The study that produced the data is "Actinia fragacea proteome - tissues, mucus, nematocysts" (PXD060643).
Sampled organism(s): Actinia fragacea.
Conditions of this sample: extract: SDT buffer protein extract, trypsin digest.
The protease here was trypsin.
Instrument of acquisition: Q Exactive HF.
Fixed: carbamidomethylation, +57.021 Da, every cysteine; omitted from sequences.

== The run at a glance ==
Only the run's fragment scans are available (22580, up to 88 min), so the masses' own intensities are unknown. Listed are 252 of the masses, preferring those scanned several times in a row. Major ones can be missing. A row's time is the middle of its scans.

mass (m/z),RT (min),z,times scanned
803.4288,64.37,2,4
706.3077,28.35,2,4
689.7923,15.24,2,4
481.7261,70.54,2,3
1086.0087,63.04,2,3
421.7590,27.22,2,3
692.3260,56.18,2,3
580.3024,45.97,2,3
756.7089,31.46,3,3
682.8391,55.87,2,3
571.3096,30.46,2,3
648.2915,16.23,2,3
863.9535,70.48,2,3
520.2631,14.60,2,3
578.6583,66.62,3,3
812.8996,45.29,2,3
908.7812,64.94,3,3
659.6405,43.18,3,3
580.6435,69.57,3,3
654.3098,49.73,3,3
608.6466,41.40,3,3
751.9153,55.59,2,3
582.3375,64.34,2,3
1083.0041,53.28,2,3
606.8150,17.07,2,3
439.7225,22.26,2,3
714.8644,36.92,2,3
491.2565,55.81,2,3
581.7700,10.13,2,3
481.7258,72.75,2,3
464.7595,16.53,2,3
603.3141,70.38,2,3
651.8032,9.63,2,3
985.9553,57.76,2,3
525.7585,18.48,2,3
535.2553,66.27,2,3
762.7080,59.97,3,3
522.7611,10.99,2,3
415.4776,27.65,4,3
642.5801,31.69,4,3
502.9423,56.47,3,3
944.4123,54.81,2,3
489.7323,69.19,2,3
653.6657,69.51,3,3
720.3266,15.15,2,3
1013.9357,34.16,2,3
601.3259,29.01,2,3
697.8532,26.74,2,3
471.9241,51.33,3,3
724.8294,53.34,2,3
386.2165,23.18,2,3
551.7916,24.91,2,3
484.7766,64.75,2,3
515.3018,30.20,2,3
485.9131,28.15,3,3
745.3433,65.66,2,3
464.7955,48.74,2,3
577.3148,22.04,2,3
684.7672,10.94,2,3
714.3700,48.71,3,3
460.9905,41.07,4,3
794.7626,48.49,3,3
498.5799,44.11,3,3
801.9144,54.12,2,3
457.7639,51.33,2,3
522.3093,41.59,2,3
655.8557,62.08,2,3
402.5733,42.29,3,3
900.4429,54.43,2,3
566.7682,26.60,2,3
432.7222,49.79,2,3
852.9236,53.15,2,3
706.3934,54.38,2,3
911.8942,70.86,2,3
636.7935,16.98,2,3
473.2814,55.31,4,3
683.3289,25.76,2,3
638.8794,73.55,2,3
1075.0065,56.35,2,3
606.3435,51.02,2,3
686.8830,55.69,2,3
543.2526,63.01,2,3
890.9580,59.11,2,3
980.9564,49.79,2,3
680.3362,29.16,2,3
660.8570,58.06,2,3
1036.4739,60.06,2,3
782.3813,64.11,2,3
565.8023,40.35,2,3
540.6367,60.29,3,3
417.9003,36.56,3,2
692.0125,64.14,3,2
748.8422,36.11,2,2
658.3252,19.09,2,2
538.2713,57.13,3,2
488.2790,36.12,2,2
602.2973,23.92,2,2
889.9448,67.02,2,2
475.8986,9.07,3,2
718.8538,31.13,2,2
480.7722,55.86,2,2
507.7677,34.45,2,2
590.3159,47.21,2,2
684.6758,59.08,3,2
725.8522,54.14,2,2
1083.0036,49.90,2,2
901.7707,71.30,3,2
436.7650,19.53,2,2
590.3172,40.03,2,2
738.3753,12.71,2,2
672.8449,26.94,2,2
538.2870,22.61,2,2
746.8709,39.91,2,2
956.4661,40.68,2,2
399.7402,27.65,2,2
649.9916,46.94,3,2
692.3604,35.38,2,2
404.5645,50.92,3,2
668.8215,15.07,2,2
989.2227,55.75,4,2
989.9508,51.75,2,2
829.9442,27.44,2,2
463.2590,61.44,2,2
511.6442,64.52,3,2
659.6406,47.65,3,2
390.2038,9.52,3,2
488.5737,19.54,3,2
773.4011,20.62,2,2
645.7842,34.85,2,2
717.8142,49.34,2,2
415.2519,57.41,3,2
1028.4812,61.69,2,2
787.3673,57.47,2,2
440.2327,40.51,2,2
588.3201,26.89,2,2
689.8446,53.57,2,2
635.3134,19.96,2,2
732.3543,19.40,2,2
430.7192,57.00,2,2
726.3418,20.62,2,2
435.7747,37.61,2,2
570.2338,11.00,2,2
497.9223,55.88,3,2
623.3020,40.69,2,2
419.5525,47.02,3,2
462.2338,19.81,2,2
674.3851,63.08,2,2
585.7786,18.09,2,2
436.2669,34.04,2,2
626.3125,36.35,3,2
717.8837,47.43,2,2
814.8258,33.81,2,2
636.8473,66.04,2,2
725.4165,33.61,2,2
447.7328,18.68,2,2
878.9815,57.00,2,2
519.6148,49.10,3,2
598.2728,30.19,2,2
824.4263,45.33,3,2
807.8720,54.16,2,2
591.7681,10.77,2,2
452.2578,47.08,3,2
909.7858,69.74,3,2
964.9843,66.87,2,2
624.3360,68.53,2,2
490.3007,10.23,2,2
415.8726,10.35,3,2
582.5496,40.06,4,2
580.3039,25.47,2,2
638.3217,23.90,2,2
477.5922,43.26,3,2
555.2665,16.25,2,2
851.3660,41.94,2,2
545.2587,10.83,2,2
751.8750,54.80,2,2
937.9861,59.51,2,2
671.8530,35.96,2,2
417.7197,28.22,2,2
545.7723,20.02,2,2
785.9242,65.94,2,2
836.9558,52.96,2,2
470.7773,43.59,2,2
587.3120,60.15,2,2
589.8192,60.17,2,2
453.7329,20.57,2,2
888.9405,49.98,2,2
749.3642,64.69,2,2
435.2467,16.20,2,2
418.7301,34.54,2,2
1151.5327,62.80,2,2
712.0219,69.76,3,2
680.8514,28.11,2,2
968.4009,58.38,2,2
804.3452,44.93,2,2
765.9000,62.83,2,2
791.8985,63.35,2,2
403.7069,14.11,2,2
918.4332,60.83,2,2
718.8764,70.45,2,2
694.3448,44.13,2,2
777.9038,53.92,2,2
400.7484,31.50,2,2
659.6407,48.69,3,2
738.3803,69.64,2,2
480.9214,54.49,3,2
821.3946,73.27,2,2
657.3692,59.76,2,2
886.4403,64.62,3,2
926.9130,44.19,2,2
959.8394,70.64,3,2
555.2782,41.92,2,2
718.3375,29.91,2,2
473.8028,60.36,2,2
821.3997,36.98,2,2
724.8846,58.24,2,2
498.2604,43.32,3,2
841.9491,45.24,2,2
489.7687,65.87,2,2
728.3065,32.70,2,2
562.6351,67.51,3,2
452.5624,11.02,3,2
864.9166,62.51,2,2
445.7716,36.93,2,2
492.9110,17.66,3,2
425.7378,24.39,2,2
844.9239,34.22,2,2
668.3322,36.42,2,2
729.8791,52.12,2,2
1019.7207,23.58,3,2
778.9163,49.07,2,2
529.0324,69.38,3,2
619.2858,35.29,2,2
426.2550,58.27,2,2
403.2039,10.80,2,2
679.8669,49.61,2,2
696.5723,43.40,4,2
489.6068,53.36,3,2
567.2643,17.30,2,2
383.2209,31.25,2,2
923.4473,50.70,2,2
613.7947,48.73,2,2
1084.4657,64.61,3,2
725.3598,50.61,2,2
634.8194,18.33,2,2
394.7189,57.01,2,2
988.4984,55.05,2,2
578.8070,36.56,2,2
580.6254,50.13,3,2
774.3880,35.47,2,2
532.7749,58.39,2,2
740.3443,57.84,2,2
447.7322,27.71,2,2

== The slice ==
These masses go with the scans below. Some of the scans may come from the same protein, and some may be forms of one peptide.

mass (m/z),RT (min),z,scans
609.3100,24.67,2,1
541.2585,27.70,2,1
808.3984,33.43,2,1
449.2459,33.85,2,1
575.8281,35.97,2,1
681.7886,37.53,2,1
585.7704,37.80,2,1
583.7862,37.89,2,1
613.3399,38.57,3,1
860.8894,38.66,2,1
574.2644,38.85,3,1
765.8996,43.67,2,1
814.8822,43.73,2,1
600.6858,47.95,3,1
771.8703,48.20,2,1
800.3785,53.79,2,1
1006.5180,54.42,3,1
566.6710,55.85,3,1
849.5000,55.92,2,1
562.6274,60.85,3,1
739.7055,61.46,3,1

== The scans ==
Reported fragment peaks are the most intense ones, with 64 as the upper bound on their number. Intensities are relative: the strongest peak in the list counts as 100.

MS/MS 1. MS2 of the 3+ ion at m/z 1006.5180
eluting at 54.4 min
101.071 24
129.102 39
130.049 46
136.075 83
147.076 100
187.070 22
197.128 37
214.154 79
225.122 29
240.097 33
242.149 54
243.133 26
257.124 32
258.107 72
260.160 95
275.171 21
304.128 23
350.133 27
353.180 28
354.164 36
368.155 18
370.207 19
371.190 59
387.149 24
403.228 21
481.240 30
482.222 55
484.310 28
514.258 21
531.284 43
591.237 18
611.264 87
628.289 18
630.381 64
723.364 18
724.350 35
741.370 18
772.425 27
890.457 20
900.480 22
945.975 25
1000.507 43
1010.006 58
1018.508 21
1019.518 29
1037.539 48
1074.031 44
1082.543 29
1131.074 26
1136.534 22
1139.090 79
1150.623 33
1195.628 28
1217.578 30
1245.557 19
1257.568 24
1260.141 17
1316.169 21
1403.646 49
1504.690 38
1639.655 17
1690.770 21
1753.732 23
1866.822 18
Fragment matches: 611.264 -> b5-NH3, 1139.090 -> y18²⁺, 214.154 -> a2, 258.107 -> internal EQ, 371.190 -> b3, 1010.006 -> y16-NH3²⁺, 482.222 -> b4-NH3, 242.149 -> b2, 1037.539 -> y8, 1074.031 -> y17-NH3²⁺, 531.284 -> y4, 1000.507 -> prec-H2O³⁺, 129.102 -> y1-H2O, 354.164 -> b3-NH3, 724.350 -> b6-NH3, 1150.623 -> y9, 240.097 -> internal EQ-H2O, 257.124 -> internal QQ, 481.240 -> b4-H2O, 1082.543 -> y17²⁺, 225.122 -> b2-NH3, 1195.628 -> y19²⁺, 353.180 -> b3-H2O, 772.425 -> y6, 243.133 -> internal LE, 945.975 -> y15-NH3²⁺, 387.149 -> internal EQE, 101.071 -> a1, 900.480 -> y7, 403.228 -> y3, 514.258 -> y4-NH3, 1018.508 -> y16²⁺, 275.171 -> y2, 890.457 -> y14²⁺, 370.207 -> internal LQQ, 628.289 -> b5, 741.370 -> b6, 723.364 -> b6-H2O, 1260.141 -> y20²⁺
Rank 1: QLEQEILQQQLMQEQLHQQIQQQK
Posterior probability: 99%
From: Splicing factor 3B subunit 2-like isoform X1 (LOC116292718, A0A6P8HTC4, Actinia tenebrosa)

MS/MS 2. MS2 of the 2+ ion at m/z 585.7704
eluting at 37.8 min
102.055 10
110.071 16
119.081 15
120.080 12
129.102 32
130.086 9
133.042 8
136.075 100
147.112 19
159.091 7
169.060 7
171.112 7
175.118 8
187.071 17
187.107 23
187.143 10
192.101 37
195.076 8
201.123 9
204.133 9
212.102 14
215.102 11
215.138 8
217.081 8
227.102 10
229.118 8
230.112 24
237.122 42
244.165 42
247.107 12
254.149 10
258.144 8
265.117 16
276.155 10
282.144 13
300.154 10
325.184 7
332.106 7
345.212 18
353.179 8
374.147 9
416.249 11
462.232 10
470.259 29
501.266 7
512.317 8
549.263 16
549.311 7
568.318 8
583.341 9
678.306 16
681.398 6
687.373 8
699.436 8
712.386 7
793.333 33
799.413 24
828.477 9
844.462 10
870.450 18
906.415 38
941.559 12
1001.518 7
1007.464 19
Fragment matches: 136.075 -> imm. Y, 237.122 -> a2, 906.415 -> y7, 793.333 -> y6, 129.102 -> y1-H2O, 147.112 -> y1, 1007.464 -> y8, 549.263 -> y4, 265.117 -> b2, 678.306 -> y5, 247.107 -> b2-H2O, 276.155 -> y2, 462.232 -> y3, 102.055 -> imm. E, 130.086 -> y1-NH3, 258.144 -> y2-H2O, 332.106 -> internal DES, 159.091 -> imm. W
Rank 1: YTIDESWEK
Posterior probability: 99%
From: Uncharacterized protein LOC116308215 (LOC116308215, A0A6P8J463, Actinia tenebrosa)

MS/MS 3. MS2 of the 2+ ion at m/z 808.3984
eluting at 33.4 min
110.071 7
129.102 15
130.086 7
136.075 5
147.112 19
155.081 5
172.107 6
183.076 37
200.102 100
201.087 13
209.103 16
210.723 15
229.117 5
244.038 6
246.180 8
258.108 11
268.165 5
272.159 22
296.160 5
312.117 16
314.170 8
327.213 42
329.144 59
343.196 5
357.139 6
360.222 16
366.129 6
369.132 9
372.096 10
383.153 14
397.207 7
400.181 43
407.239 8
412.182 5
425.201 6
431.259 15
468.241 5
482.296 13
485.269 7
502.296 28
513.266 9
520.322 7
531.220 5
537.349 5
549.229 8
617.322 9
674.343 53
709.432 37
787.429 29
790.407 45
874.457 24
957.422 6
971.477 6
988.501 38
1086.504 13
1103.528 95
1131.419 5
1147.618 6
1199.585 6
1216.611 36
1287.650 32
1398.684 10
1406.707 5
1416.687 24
Fragment matches: 200.102 -> b2, 1103.528 -> y11, 329.144 -> b3, 674.343 -> y7, 400.181 -> b4, 988.501 -> y10, 183.076 -> b2-NH3, 1216.611 -> y12, 1287.650 -> y13, 787.429 -> y8, 502.296 -> y5, 874.457 -> y9, 1416.687 -> y14, 147.112 -> y1, 312.117 -> b3-NH3, 360.222 -> y3, 431.259 -> y4, 129.102 -> y1-H2O, 383.153 -> b4-NH3, 1086.504 -> y11-NH3, 201.087 -> internal EA, 258.108 -> internal QE, 1398.684 -> y14-H2O, 617.322 -> y6, 513.266 -> b5, 314.170 -> internal EAI, 246.180 -> y2, 130.086 -> y1-NH3, 485.269 -> y5-NH3, 1199.585 -> y12-NH3, 971.477 -> y10-NH3, 172.107 -> a2, 229.117 -> internal ID, 343.196 -> y3-NH3, 296.160 -> internal EAI-H2O
Rank 1: AQEAIDNSIGDAANVK
Posterior probability: 99%
From: Outer dynein arm-docking complex subunit 4 (LOC116293695, A0A6P8HWR0, Actinia tenebrosa)

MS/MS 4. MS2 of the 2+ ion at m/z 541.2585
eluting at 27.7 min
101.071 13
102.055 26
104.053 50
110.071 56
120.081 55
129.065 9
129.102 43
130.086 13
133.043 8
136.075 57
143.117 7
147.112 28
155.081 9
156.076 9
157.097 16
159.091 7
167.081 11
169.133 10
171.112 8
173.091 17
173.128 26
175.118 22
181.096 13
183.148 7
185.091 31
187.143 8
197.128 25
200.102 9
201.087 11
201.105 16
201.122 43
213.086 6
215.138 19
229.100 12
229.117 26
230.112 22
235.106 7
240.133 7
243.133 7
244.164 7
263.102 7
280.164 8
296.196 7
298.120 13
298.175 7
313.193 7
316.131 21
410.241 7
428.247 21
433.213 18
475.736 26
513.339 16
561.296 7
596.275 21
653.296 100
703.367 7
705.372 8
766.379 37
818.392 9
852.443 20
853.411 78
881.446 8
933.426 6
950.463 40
Fragment matches: 653.296 -> y6, 853.411 -> y8, 136.075 -> imm. Y, 104.053 -> imm. M, 201.122 -> internal SI, 950.463 -> y9, 766.379 -> y7, 185.091 -> internal PS, 475.736 -> y9²⁺, 173.128 -> internal SI-CO, 175.118 -> y1, 316.131 -> b3, 596.275 -> y5, 433.213 -> y4, 157.097 -> internal PS-CO, 201.105 -> a2, 298.120 -> b3-H2O, 229.100 -> b2, 167.081 -> internal PS-H2O, 280.164 -> internal PSI-H2O, 171.112 -> internal IG, 143.117 -> internal IG-CO, 298.175 -> internal PSI
Rank 1: MPSIGYGSNR
Posterior probability: 99%
From: 60S ribosomal protein L32 (LOC116296352, A0A6P8HXZ4, Actinia tenebrosa)

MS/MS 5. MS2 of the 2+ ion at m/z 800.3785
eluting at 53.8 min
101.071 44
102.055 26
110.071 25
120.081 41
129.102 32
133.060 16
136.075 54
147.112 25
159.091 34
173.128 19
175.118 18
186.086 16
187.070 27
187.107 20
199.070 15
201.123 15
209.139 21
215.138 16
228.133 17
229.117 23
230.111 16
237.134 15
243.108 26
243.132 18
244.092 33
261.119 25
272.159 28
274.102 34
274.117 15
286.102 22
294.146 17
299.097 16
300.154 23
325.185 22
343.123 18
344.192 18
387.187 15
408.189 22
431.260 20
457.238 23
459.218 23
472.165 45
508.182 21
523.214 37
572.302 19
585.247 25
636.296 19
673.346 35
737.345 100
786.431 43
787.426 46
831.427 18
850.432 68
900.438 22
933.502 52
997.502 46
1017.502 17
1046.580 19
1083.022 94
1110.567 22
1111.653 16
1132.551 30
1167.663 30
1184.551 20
Fragment matches: 737.345 -> y6, 850.432 -> y7, 933.502 -> y8-CH4SO, 997.502 -> y8, 472.165 -> b5-H2O, 786.431 -> y7-CH4SO, 120.081 -> imm. F, 523.214 -> y4, 673.346 -> y6-CH4SO, 274.102 -> internal SGE, 129.102 -> y1-H2O, 102.055 -> a1, 585.247 -> b6-H2O, 147.112 -> y1, 459.218 -> y4-CH4SO, 300.154 -> internal GEL, 408.189 -> y3, 1110.567 -> y9, 286.102 -> b3-H2O, 636.296 -> y5, 1046.580 -> y9-CH4SO, 572.302 -> y5-CH4SO, 343.123 -> b4-H2O, 344.192 -> y3-CH4SO, 294.146 -> y2, 199.070 -> b2-H2O, 387.187 -> internal SGEL
Rank 1: ESSGELFITLDNM(ox)K
Posterior probability: 99%
From: Uncharacterized protein LOC116308215 (LOC116308215, A0A6P8J463, Actinia tenebrosa)

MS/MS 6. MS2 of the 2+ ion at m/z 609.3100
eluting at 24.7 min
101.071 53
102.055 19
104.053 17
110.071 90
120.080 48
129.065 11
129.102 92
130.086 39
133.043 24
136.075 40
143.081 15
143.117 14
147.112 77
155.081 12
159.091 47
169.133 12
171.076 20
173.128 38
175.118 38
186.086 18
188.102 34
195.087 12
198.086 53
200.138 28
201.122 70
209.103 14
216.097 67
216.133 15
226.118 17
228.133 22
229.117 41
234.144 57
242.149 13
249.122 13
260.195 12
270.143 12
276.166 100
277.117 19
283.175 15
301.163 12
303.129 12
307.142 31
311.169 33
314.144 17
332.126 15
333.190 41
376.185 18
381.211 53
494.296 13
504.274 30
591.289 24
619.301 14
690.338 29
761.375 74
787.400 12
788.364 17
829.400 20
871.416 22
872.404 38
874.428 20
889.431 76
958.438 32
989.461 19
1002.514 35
Fragment matches: 276.166 -> y2, 889.431 -> y8, 761.375 -> y7, 216.097 -> b2, 101.071 -> imm. Q, 198.086 -> b2-H2O, 872.404 -> y8-NH3, 175.118 -> y1, 1002.514 -> y9, 188.102 -> a2, 311.169 -> b3-H2O, 504.274 -> y4, 690.338 -> y6, 871.416 -> y8-H2O, 619.301 -> y5
Rank 1: NTIQAADIDTR
Posterior probability: 99%
From: Actin-related protein 2 (LOC116289565, A0A6P8HB76, Actinia tenebrosa)

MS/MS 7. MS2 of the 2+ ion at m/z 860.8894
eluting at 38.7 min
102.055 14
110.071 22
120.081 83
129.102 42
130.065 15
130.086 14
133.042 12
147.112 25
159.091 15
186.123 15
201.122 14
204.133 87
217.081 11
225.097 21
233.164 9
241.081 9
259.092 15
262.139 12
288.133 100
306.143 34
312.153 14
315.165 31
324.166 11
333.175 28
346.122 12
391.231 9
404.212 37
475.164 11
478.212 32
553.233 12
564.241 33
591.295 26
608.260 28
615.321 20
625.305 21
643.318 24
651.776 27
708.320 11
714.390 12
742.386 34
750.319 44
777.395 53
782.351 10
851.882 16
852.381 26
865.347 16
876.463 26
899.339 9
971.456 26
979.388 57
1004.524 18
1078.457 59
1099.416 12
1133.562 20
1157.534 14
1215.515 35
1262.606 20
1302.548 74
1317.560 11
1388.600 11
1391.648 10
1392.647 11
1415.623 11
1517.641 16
Fragment matches: 288.133 -> b3-H2O, 204.133 -> y2, 120.081 -> imm. F, 1302.548 -> y11, 1078.457 -> y9, 979.388 -> y8, 750.319 -> y6, 129.102 -> y1-H2O, 404.212 -> y4, 1215.515 -> y10, 306.143 -> b3, 742.386 -> b7, 564.241 -> y5, 315.165 -> y3-H2O, 333.175 -> y3, 608.260 -> y10²⁺, 651.776 -> y11²⁺, 971.456 -> b9, 852.381 -> prec-NH3²⁺, 147.112 -> y1, 643.318 -> b6, 110.071 -> imm. H, 625.305 -> b6-H2O, 225.097 -> internal SH, 615.321 -> a6, 851.882 -> prec-H2O²⁺, 1517.641 -> b13, 865.347 -> y7, 159.091 -> imm. W, 186.123 -> y2-H2O, 130.086 -> y1-NH3, 1157.534 -> b10, 201.122 -> internal IS, 102.055 -> imm. E, 133.042 -> imm. C(cam), 714.390 -> a7, 324.166 -> internal SHV, 708.320 -> y12²⁺, 1415.623 -> y12, 1317.560 -> b11, 1388.600 -> b12
Rank 1: GTFISHVNDWCAEGK
Posterior probability: 99%
From: Uncharacterized protein LOC116308215 (LOC116308215, A0A6P8J463, Actinia tenebrosa)

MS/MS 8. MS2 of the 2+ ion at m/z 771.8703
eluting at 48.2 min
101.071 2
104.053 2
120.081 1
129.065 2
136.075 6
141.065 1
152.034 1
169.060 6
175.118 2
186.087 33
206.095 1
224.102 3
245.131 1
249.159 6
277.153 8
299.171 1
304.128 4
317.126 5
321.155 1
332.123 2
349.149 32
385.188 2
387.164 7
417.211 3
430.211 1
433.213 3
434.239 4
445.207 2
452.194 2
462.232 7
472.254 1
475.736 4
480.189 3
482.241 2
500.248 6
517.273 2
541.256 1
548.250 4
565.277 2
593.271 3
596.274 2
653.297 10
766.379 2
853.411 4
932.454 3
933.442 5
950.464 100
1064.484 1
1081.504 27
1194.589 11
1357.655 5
Against scan 4, the neutral mass is about 461.22 Da heavier. Shared peaks include scan 4's y1, y4, y5, y6, y7, y8, y9 and y9²⁺.
Fragment matches: 950.464 -> y9, 186.087 -> b2, 349.149 -> b3, 1081.504 -> y10, 1194.589 -> y11, 653.297 -> y6, 277.153 -> internal YL, 462.232 -> b4, 169.060 -> b2-NH3, 136.075 -> imm. Y, 249.159 -> internal YL-CO, 1357.655 -> y12, 933.442 -> y9-NH3, 434.239 -> a4, 475.736 -> y9²⁺, 853.411 -> y8, 932.454 -> y9-H2O, 433.213 -> y4, 593.271 -> b5, 766.379 -> y7, 175.118 -> y1, 445.207 -> b4-NH3, 101.071 -> imm. Q, 332.123 -> b3-NH3, 104.053 -> imm. M, 596.274 -> y5, 565.277 -> a5, 321.155 -> a3, 1064.484 -> y10-NH3, 245.131 -> internal LM, 541.256 -> y10²⁺
Rank 1: GQYLMPSIGYGSNR
Posterior probability: 99%
From: 60S ribosomal protein L32 (LOC116296352, A0A6P8HXZ4, Actinia tenebrosa)

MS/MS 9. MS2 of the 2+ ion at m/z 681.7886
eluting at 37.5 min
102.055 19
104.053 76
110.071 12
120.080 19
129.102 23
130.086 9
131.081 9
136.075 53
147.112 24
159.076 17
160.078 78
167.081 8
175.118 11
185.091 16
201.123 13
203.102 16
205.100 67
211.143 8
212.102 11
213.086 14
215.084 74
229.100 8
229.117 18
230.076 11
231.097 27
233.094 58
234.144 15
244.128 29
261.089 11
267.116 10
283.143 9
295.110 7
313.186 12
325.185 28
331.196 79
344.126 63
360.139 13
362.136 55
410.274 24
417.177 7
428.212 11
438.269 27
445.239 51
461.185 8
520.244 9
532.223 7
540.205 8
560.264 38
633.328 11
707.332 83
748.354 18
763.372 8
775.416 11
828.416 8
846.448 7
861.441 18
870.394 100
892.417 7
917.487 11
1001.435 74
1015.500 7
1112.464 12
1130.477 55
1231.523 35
Fragment matches: 870.394 -> y7, 707.332 -> y6, 331.196 -> y3, 104.053 -> imm. M, 1001.435 -> y8, 215.084 -> b2-H2O, 205.100 -> a2, 344.126 -> b3-H2O, 233.094 -> b2, 1130.477 -> y9, 362.136 -> b3, 136.075 -> imm. Y, 445.239 -> y4, 560.264 -> y5, 1231.523 -> y10, 231.097 -> internal TE, 147.112 -> y1, 129.102 -> y1-H2O, 120.080 -> imm. F, 102.055 -> imm. E, 185.091 -> internal PS, 203.102 -> internal TE-CO, 234.144 -> y2, 213.086 -> internal TE-H2O, 313.186 -> y3-H2O, 1112.464 -> y9-H2O, 261.089 -> internal EM, 212.102 -> internal NP, 428.212 -> y4-NH3, 230.076 -> internal DN, 267.116 -> internal MY-CO, 130.086 -> y1-NH3, 540.205 -> internal YFDN, 167.081 -> internal PS-H2O, 295.110 -> internal MY
Rank 1: MTEMYFDNPSK
Posterior probability: 99%
From: Uncharacterized protein LOC116307431 (LOC116307431, A0A6P8J1S5, Actinia tenebrosa)

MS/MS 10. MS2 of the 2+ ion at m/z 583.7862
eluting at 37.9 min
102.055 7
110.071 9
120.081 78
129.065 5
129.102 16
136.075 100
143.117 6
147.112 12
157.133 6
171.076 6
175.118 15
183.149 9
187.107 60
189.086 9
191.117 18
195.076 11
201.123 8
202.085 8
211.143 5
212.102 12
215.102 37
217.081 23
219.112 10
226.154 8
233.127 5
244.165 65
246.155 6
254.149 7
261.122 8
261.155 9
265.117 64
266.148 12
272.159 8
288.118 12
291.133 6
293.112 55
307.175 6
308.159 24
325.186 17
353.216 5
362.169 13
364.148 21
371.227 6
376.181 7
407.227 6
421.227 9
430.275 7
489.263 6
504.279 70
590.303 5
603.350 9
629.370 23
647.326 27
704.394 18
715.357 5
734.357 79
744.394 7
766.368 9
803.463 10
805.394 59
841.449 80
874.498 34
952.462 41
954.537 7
Fragment matches: 734.357 -> y7, 120.081 -> imm. F, 187.107 -> a2, 805.394 -> y8, 952.462 -> y9, 215.102 -> b2, 647.326 -> y6, 175.118 -> y1, 362.169 -> b3, 430.275 -> y4, 246.155 -> y2, 590.303 -> y5
Rank 1: DVFASGCAIAR
Posterior probability: 99%
From: Probable aminopeptidase NPEPL1 (LOC116306163, A0A6P8IY42, Actinia tenebrosa)
Likely also present: NPLPDVQNIR, 2+, precursor 583.32. Ions: 212.102 -> b2, 325.186 -> b3, 629.370 -> y5, 744.394 -> y6, 841.449 -> y7, 954.537 -> y8

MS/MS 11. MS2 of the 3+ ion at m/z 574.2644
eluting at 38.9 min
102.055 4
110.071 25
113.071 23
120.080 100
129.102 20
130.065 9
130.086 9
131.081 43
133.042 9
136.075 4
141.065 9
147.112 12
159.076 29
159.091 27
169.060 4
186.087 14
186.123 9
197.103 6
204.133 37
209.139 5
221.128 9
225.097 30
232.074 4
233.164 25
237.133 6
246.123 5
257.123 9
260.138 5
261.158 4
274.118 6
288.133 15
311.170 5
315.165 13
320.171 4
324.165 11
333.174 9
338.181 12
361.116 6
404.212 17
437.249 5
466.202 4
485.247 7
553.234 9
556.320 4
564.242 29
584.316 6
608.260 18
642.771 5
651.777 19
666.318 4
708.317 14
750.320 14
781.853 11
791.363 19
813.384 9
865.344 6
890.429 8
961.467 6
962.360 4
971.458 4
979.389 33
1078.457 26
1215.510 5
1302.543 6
Same neutral mass as scan 7, at another charge and at about the same time. The peaks in common include that scan's y7, y8, y9, y10, y10²⁺, y11, y11²⁺ and y12²⁺.
Fragment matches: 120.080 -> imm. F, 131.081 -> a2, 204.133 -> y2, 979.389 -> y8, 225.097 -> internal SH, 564.242 -> y5, 159.076 -> b2, 159.091 -> imm. W, 1078.457 -> y9, 110.071 -> imm. H, 233.164 -> internal FI-CO, 129.102 -> y1-H2O, 651.777 -> y11²⁺, 608.260 -> y10²⁺, 404.212 -> y4, 288.133 -> b3-H2O, 750.320 -> y6, 708.317 -> y12²⁺, 315.165 -> y3-H2O, 338.181 -> internal ISH, 147.112 -> y1, 781.853 -> y13²⁺, 324.165 -> internal SHV, 141.065 -> b2-H2O, 186.123 -> y2-H2O, 130.086 -> y1-NH3, 333.174 -> y3, 133.042 -> imm. C(cam), 485.247 -> internal FISH, 865.344 -> y7, 237.133 -> internal HV, 1302.543 -> y11, 361.116 -> internal CAE, 197.103 -> internal SH-CO, 642.771 -> y11-H2O²⁺, 209.139 -> internal HV-CO, 1215.510 -> y10, 437.249 -> internal ISHV, 232.074 -> internal CA, 971.458 -> b9, 466.202 -> internal HVND, 261.158 -> internal FI, 320.171 -> internal ISH-H2O, 102.055 -> imm. E, 962.360 -> y8-NH3
Rank 1: GTFISHVNDWCAEGK
Posterior probability: 99%
From: Uncharacterized protein LOC116308215 (LOC116308215, A0A6P8J463, Actinia tenebrosa)

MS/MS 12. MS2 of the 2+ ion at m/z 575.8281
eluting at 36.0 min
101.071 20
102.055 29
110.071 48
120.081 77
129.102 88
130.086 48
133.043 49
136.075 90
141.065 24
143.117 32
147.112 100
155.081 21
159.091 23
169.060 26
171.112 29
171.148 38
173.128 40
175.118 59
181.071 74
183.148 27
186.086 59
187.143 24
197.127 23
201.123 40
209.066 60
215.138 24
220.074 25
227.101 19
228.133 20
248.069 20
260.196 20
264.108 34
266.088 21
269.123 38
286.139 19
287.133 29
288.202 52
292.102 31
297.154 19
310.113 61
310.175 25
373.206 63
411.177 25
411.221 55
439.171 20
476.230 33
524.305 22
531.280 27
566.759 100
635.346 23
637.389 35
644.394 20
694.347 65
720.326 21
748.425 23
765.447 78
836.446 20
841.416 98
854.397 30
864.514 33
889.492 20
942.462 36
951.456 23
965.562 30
Fragment matches: 147.112 -> y1, 136.075 -> imm. Y, 129.102 -> y1-H2O, 765.447 -> y6, 186.086 -> b2, 411.221 -> y3, 130.086 -> y1-NH3, 269.123 -> b3-H2O, 637.389 -> y5, 864.514 -> y7, 965.562 -> y8, 287.133 -> b3, 169.060 -> b2-NH3, 310.175 -> y2, 748.425 -> y6-NH3, 524.305 -> y4, 101.071 -> imm. Q
Rank 1: ANTVQLITYK
Posterior probability: 99%
From: Phosphatidylinositol 4,5-bisphosphate 5-phosphatase A-like (LOC116305212, A0A6P8IYP9, Actinia tenebrosa)

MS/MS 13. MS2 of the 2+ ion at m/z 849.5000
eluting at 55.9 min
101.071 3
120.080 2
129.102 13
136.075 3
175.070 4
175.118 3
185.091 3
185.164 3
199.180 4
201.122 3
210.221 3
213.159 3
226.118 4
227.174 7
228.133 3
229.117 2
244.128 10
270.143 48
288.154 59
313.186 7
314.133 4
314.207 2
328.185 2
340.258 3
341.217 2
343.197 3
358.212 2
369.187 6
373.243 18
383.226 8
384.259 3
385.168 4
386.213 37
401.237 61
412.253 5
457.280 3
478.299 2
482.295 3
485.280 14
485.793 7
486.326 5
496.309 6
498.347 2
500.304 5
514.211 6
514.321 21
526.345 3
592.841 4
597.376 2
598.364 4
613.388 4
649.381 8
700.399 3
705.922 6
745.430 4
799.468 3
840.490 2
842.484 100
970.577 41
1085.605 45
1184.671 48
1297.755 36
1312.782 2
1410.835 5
Fragment matches: 842.484 -> y8, 401.237 -> b4, 288.154 -> b3, 270.143 -> b3-H2O, 1184.671 -> y11, 1085.605 -> y10, 970.577 -> y9, 386.213 -> y4, 1297.755 -> y12, 514.321 -> b5, 373.243 -> a4, 485.280 -> y5, 244.128 -> internal DK, 383.226 -> b4-H2O, 649.381 -> y12²⁺, 485.793 -> y9²⁺, 227.174 -> internal LI, 705.922 -> y13²⁺, 369.187 -> y4-NH3, 496.309 -> b5-H2O, 486.326 -> a5, 1410.835 -> y13, 199.180 -> internal LI-CO, 592.841 -> y11²⁺, 613.388 -> b6, 175.070 -> b2, 745.430 -> y7, 598.364 -> y6, 343.197 -> internal VDK, 175.118 -> y1, 340.258 -> internal LII, 185.164 -> internal IV-CO, 213.159 -> internal IV, 457.280 -> internal PFIV, 201.122 -> internal SL, 840.490 -> prec-H2O²⁺, 1312.782 -> b12, 328.185 -> internal IVD, 120.080 -> imm. F, 358.212 -> internal PFI, 314.207 -> internal SLI
Rank 1: SSLIIVDKPFIVPGGR
Posterior probability: 99%
From: Trehalase (LOC116286713, A0A6P8H9K1, Actinia tenebrosa)

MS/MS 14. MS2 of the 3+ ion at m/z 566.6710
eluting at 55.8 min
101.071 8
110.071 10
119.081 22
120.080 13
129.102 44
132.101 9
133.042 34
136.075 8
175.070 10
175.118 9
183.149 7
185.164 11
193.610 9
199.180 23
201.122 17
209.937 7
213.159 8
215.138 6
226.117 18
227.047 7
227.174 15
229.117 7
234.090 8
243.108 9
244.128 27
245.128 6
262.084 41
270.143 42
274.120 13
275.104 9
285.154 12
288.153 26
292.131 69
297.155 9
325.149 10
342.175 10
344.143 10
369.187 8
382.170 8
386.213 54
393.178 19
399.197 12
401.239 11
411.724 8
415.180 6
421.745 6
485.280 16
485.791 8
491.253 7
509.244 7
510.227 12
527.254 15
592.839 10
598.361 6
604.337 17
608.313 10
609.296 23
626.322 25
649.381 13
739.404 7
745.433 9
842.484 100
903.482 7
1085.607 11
The same neutral mass as scan 13, in a different charge state and at about the same time. Shared peaks include that scan's y5, y6, y7, y8, y9²⁺, y10, y11²⁺ and y12²⁺.
Fragment matches: 842.484 -> y8, 386.213 -> y4, 270.143 -> b3-H2O, 288.153 -> b3, 485.280 -> y5, 649.381 -> y12²⁺, 120.080 -> imm. F, 401.239 -> b4, 1085.607 -> y10, 592.839 -> y11²⁺, 175.070 -> b2, 193.610 -> y4²⁺, 175.118 -> y1, 745.433 -> y7, 369.187 -> y4-NH3, 485.791 -> y9²⁺, 598.361 -> y6, 421.745 -> y8²⁺
Rank 1: SSLIIVDKPFIVPGGR
Posterior probability: 99%
From: Trehalase (LOC116286713, A0A6P8H9K1, Actinia tenebrosa)

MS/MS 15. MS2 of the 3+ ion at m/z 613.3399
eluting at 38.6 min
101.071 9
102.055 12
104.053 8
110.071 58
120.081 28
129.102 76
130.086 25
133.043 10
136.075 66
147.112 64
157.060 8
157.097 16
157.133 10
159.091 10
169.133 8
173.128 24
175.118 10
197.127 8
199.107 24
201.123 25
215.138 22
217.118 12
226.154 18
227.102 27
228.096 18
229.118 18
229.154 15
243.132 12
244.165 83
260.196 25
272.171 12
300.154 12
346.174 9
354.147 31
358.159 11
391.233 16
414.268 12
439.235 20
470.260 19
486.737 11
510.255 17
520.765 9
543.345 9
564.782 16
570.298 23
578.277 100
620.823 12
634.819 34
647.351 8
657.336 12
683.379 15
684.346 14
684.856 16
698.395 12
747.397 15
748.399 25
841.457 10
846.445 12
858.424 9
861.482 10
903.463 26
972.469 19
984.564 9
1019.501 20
Fragment matches: no ion series assigned
Rank 1: none found
Seems to contain ions of: RGLNELYGHDLVPEPK, 3+, precursor 612.99. Ions: 147.112 -> y1, 244.165 -> y2, 470.260 -> y4, 570.298 -> b5, 683.379 -> b6, 846.445 -> b7, 903.463 -> b8

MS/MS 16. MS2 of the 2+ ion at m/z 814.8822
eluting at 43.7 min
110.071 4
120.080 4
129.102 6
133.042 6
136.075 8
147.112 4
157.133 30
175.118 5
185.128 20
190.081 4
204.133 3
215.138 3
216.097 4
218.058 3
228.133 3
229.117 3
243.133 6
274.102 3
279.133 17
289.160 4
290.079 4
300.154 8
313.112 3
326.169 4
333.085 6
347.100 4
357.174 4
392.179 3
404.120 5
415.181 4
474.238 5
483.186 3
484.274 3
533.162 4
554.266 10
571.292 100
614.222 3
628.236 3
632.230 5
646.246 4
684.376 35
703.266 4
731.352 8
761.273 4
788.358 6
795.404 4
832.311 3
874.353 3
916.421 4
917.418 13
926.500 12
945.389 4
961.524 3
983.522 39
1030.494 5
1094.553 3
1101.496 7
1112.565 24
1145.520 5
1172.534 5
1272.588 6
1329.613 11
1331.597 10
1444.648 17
Fragment matches: 571.292 -> y5, 983.522 -> y9, 684.376 -> y6, 157.133 -> a2, 1112.565 -> y10, 185.128 -> b2, 1444.648 -> y13, 926.500 -> y8, 1329.613 -> y12, 554.266 -> y5-NH3, 300.154 -> b3, 133.042 -> imm. C(cam), 333.085 -> internal DGC, 243.133 -> internal LE, 1272.588 -> y11, 175.118 -> y1, 474.238 -> y4, 404.120 -> internal GCEG, 347.100 -> internal GCE, 646.246 -> b6, 945.389 -> b9, 795.404 -> y7-H2O, 289.160 -> y2, 290.079 -> internal CE, 703.266 -> b7, 357.174 -> b4, 1094.553 -> y10-H2O, 215.138 -> internal LE-CO, 229.117 -> internal ID, 628.236 -> b6-H2O, 218.058 -> internal GC
Rank 1: AIDGCEGLELPGQNR
Posterior probability: 90%
From: Uncharacterized protein LOC116308215 (LOC116308215, A0A6P8J463, Actinia tenebrosa)

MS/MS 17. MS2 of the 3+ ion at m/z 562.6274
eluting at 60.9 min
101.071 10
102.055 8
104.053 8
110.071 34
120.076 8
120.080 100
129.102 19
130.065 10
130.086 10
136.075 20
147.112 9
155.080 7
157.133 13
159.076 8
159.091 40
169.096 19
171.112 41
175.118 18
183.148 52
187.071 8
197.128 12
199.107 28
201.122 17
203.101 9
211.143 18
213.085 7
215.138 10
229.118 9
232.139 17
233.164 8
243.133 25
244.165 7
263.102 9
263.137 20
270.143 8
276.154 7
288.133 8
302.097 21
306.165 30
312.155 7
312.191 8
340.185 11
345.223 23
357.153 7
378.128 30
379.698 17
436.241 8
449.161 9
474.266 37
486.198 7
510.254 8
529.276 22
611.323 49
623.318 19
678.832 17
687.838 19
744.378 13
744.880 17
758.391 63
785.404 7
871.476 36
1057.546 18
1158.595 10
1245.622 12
Fragment matches: 120.080 -> imm. F, 758.391 -> y6, 183.148 -> internal PL-CO, 611.323 -> y5, 171.112 -> a2, 159.091 -> imm. W, 474.266 -> y4, 871.476 -> y7, 110.071 -> imm. H, 306.165 -> y5²⁺, 199.107 -> b2, 243.133 -> internal LE, 345.223 -> y3, 529.276 -> y8²⁺, 623.318 -> y10²⁺, 687.838 -> y11²⁺, 175.118 -> y1, 211.143 -> internal PL, 1057.546 -> y8, 232.139 -> y2, 678.832 -> y11-H2O²⁺, 744.880 -> y12²⁺ isotope, 379.698 -> y6²⁺, 744.378 -> y12²⁺, 1245.622 -> y10, 340.185 -> internal PLE, 215.138 -> internal LE-CO, 1158.595 -> y9, 312.191 -> b3, 288.133 -> internal TW, 436.241 -> y7²⁺, 102.055 -> imm. E, 510.254 -> b5-H2O
Rank 1: TPLESTWLFHEIGR
Posterior probability: 99%
From: Outer dynein arm-docking complex subunit 4 (LOC116293695, A0A6P8HWR0, Actinia tenebrosa)

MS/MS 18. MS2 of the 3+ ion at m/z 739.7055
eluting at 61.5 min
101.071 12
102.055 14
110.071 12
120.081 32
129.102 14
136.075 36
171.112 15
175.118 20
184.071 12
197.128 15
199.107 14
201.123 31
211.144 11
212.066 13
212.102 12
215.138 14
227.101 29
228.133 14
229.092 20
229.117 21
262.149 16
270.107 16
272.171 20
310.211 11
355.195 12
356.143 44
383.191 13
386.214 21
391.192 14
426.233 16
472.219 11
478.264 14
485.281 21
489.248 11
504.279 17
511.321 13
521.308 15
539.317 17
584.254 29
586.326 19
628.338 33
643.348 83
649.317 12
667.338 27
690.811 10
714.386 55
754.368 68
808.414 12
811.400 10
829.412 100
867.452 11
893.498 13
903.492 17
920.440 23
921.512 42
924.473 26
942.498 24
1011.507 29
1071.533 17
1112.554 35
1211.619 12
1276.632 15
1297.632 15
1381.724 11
Fragment matches: 754.368 -> y6, 136.075 -> imm. Y, 1112.554 -> y10, 1011.507 -> y9, 667.338 -> y5, 924.473 -> y8, 175.118 -> y1, 229.092 -> b2, 504.279 -> y4, 262.149 -> y2, 102.055 -> imm. E, 391.192 -> y3, 212.066 -> b2-NH3, 101.071 -> imm. Q, 1211.619 -> y11, 110.071 -> imm. H, 1381.724 -> y13, 867.452 -> y7
Rank 1: NNNNQIHGLVTSGLSYLESR at M+1
Posterior probability: 60%
Alternatives: NNN(deam)NQIHGLVTSGLSYLESR 15%; NNNN(deam)QIHGLVTSGLSYLESR 10%
From: Outer dynein arm-docking complex subunit 4 (LOC116293695, A0A6P8HWR0, Actinia tenebrosa)

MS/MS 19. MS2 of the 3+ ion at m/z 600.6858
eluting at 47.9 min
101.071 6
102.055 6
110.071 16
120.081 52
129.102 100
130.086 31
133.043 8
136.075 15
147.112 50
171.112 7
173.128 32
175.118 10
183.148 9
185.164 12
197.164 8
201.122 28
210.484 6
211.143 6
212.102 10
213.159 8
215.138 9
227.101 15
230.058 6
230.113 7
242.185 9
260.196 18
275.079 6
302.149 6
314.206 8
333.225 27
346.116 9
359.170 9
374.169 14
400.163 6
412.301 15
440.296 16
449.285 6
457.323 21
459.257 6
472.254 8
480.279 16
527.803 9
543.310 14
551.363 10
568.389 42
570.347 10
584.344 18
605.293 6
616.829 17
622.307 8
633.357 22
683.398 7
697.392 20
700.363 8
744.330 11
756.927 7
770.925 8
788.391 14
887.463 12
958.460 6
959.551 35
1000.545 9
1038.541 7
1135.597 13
Fragment matches: 129.102 -> y1-H2O, 120.081 -> imm. F, 147.112 -> y1, 568.389 -> b5, 130.086 -> y1-NH3, 333.225 -> b6²⁺, 633.357 -> y5, 697.392 -> b12²⁺, 584.344 -> b10²⁺, 260.196 -> y2, 616.829 -> y10²⁺, 440.296 -> b4, 412.301 -> a4, 136.075 -> imm. Y, 374.169 -> internal PEF, 1135.597 -> y9, 551.363 -> b5-NH3, 527.803 -> b9²⁺, 242.185 -> y2-H2O, 770.925 -> b13²⁺, 1038.541 -> y8, 102.055 -> imm. E
Rank 1: R(me)GIVKPPYELPEFIK
Posterior probability: 85%
From: Splicing factor 3B subunit 2-like isoform X1 (LOC116292718, A0A6P8HTC4, Actinia tenebrosa)

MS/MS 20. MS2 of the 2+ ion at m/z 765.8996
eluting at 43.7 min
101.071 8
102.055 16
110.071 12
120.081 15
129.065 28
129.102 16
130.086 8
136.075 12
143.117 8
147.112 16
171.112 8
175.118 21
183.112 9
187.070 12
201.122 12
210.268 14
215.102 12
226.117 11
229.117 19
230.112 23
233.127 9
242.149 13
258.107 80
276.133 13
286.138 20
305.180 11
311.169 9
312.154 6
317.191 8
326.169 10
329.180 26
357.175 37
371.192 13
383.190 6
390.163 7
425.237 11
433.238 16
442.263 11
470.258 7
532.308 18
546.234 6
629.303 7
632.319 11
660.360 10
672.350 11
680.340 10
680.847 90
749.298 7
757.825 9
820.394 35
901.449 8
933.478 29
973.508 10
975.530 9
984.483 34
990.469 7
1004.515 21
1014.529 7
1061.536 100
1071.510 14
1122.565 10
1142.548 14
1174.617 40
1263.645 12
Fragment matches: 1061.536 -> y10, 258.107 -> b3, 1174.617 -> y11, 357.175 -> b4, 820.394 -> y7, 933.478 -> y8, 129.065 -> b2, 329.180 -> a4, 230.112 -> a3, 1004.515 -> y9, 286.138 -> internal GEV, 229.117 -> internal EV, 532.308 -> y5, 433.238 -> y4, 102.055 -> imm. E, 129.102 -> y1-H2O, 147.112 -> y1, 242.149 -> internal LGA, 201.122 -> internal EV-CO, 187.070 -> internal GE, 305.180 -> y3, 442.263 -> a5, 660.360 -> y6, 130.086 -> y1-NH3, 171.112 -> internal LG, 143.117 -> internal LG-CO, 101.071 -> a2, 470.258 -> b5
Rank 1: AGEVLGALCQVQGTK
Posterior probability: 99%
From: Uncharacterized protein LOC116295668 (LOC116295668, A0A6P8HVQ5, Actinia tenebrosa)

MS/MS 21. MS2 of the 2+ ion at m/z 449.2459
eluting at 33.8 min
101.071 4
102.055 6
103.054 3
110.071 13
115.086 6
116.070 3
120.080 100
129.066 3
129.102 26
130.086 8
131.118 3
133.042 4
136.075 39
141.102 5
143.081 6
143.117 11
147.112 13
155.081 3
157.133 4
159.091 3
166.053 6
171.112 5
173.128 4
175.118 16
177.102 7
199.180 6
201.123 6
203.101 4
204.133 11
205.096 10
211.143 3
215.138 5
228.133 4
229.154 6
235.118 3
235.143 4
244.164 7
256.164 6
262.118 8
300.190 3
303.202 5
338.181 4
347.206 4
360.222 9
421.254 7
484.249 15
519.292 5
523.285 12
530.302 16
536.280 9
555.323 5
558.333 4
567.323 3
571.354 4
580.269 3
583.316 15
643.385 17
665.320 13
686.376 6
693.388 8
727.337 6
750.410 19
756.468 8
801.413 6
Fragment matches: 120.080 -> imm. F, 136.075 -> imm. Y, 129.102 -> y1-H2O, 750.410 -> y8, 147.112 -> y1, 523.285 -> y5, 204.133 -> y2, 143.117 -> internal GI-CO, 205.096 -> b2, 360.222 -> y4, 693.388 -> y7, 130.086 -> y1-NH3, 262.118 -> b3, 177.102 -> a2, 303.202 -> y3, 171.112 -> internal GI, 228.133 -> internal GGI
Rank 1: FGGIYGVGK
Posterior probability: 99%
From: Probable aminopeptidase NPEPL1 (LOC116306163, A0A6P8IY42, Actinia tenebrosa)

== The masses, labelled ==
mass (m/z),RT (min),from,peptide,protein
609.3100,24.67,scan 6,NTIQAADIDTR,Actin-related protein 2 (A0A6P8HB76)
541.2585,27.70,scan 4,MPSIGYGSNR,60S ribosomal protein L32 (A0A6P8HXZ4)
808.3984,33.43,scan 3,AQEAIDNSIGDAANVK,Outer dynein arm-docking complex subunit 4 (A0A6P8HWR0)
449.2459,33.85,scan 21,FGGIYGVGK,Probable aminopeptidase NPEPL1 (A0A6P8IY42)
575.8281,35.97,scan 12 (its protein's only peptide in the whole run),ANTVQLITYK,"Phosphatidylinositol 4,5-bisphosphate 5-phosphatase A-like (A0A6P8IYP9) (rests on one peptide)"
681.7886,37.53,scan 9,MTEMYFDNPSK,Uncharacterized protein LOC116307431 (A0A6P8J1S5)
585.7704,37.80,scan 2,YTIDESWEK,Uncharacterized protein LOC116308215 (A0A6P8J463)
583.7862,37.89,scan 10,DVFASGCAIAR,Probable aminopeptidase NPEPL1 (A0A6P8IY42)
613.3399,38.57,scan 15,unassigned,-
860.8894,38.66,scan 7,GTFISHVNDWCAEGK,Uncharacterized protein LOC116308215 (A0A6P8J463)
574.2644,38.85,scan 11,GTFISHVNDWCAEGK,Uncharacterized protein LOC116308215 (A0A6P8J463)
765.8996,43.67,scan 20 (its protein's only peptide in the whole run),AGEVLGALCQVQGTK,Uncharacterized protein LOC116295668 (A0A6P8HVQ5) (rests on one peptide)
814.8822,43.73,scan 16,AIDGCEGLELPGQNR,Uncharacterized protein LOC116308215 (A0A6P8J463)
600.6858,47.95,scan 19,R(me)GIVKPPYELPEFIK,Splicing factor 3B subunit 2-like isoform X1 (A0A6P8HTC4)
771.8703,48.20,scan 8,GQYLMPSIGYGSNR,60S ribosomal protein L32 (A0A6P8HXZ4)
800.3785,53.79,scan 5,ESSGELFITLDNM(ox)K,Uncharacterized protein LOC116308215 (A0A6P8J463)
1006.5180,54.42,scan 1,QLEQEILQQQLMQEQLHQQIQQQK,Splicing factor 3B subunit 2-like isoform X1 (A0A6P8HTC4)
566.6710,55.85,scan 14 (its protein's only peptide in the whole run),SSLIIVDKPFIVPGGR,Trehalase (A0A6P8H9K1) (rests on one peptide)
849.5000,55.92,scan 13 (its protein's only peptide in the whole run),SSLIIVDKPFIVPGGR,Trehalase (A0A6P8H9K1) (rests on one peptide)
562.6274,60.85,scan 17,TPLESTWLFHEIGR,Outer dynein arm-docking complex subunit 4 (A0A6P8HWR0)
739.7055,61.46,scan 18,NNNNQIHGLVTSGLSYLESR at M+1 (modification uncertain),Outer dynein arm-docking complex subunit 4 (A0A6P8HWR0)

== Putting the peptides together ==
- Scans 1 and 19: 2 peptides of Splicing factor 3B subunit 2-like isoform X1 (LOC116292718, A0A6P8HTC4, Actinia tenebrosa). These scans cover residues 176-199 and 521-535 of its 899 residues.
- Scans 2, 5, 7, 11 and 16: 4 peptides of Uncharacterized protein LOC116308215 (LOC116308215, A0A6P8J463, Actinia tenebrosa). These scans cover residues 107-130, 404-418 and 444-457 of its 579 residues.
- Scans 3, 17 and 18: 3 peptides of Outer dynein arm-docking complex subunit 4 (LOC116293695, A0A6P8HWR0, Actinia tenebrosa). These scans cover residues 135-150, 231-250 and 404-417 of its 571 residues.
- Scans 4 and 8: 2 peptides of 60S ribosomal protein L32 (LOC116296352, A0A6P8HXZ4, Actinia tenebrosa). These scans cover residues 49-62 of its 83 residues.
- Scans 10 and 21: 2 peptides of Probable aminopeptidase NPEPL1 (LOC116306163, A0A6P8IY42, Actinia tenebrosa). These scans cover residues 116-126 and 219-227 of its 503 residues.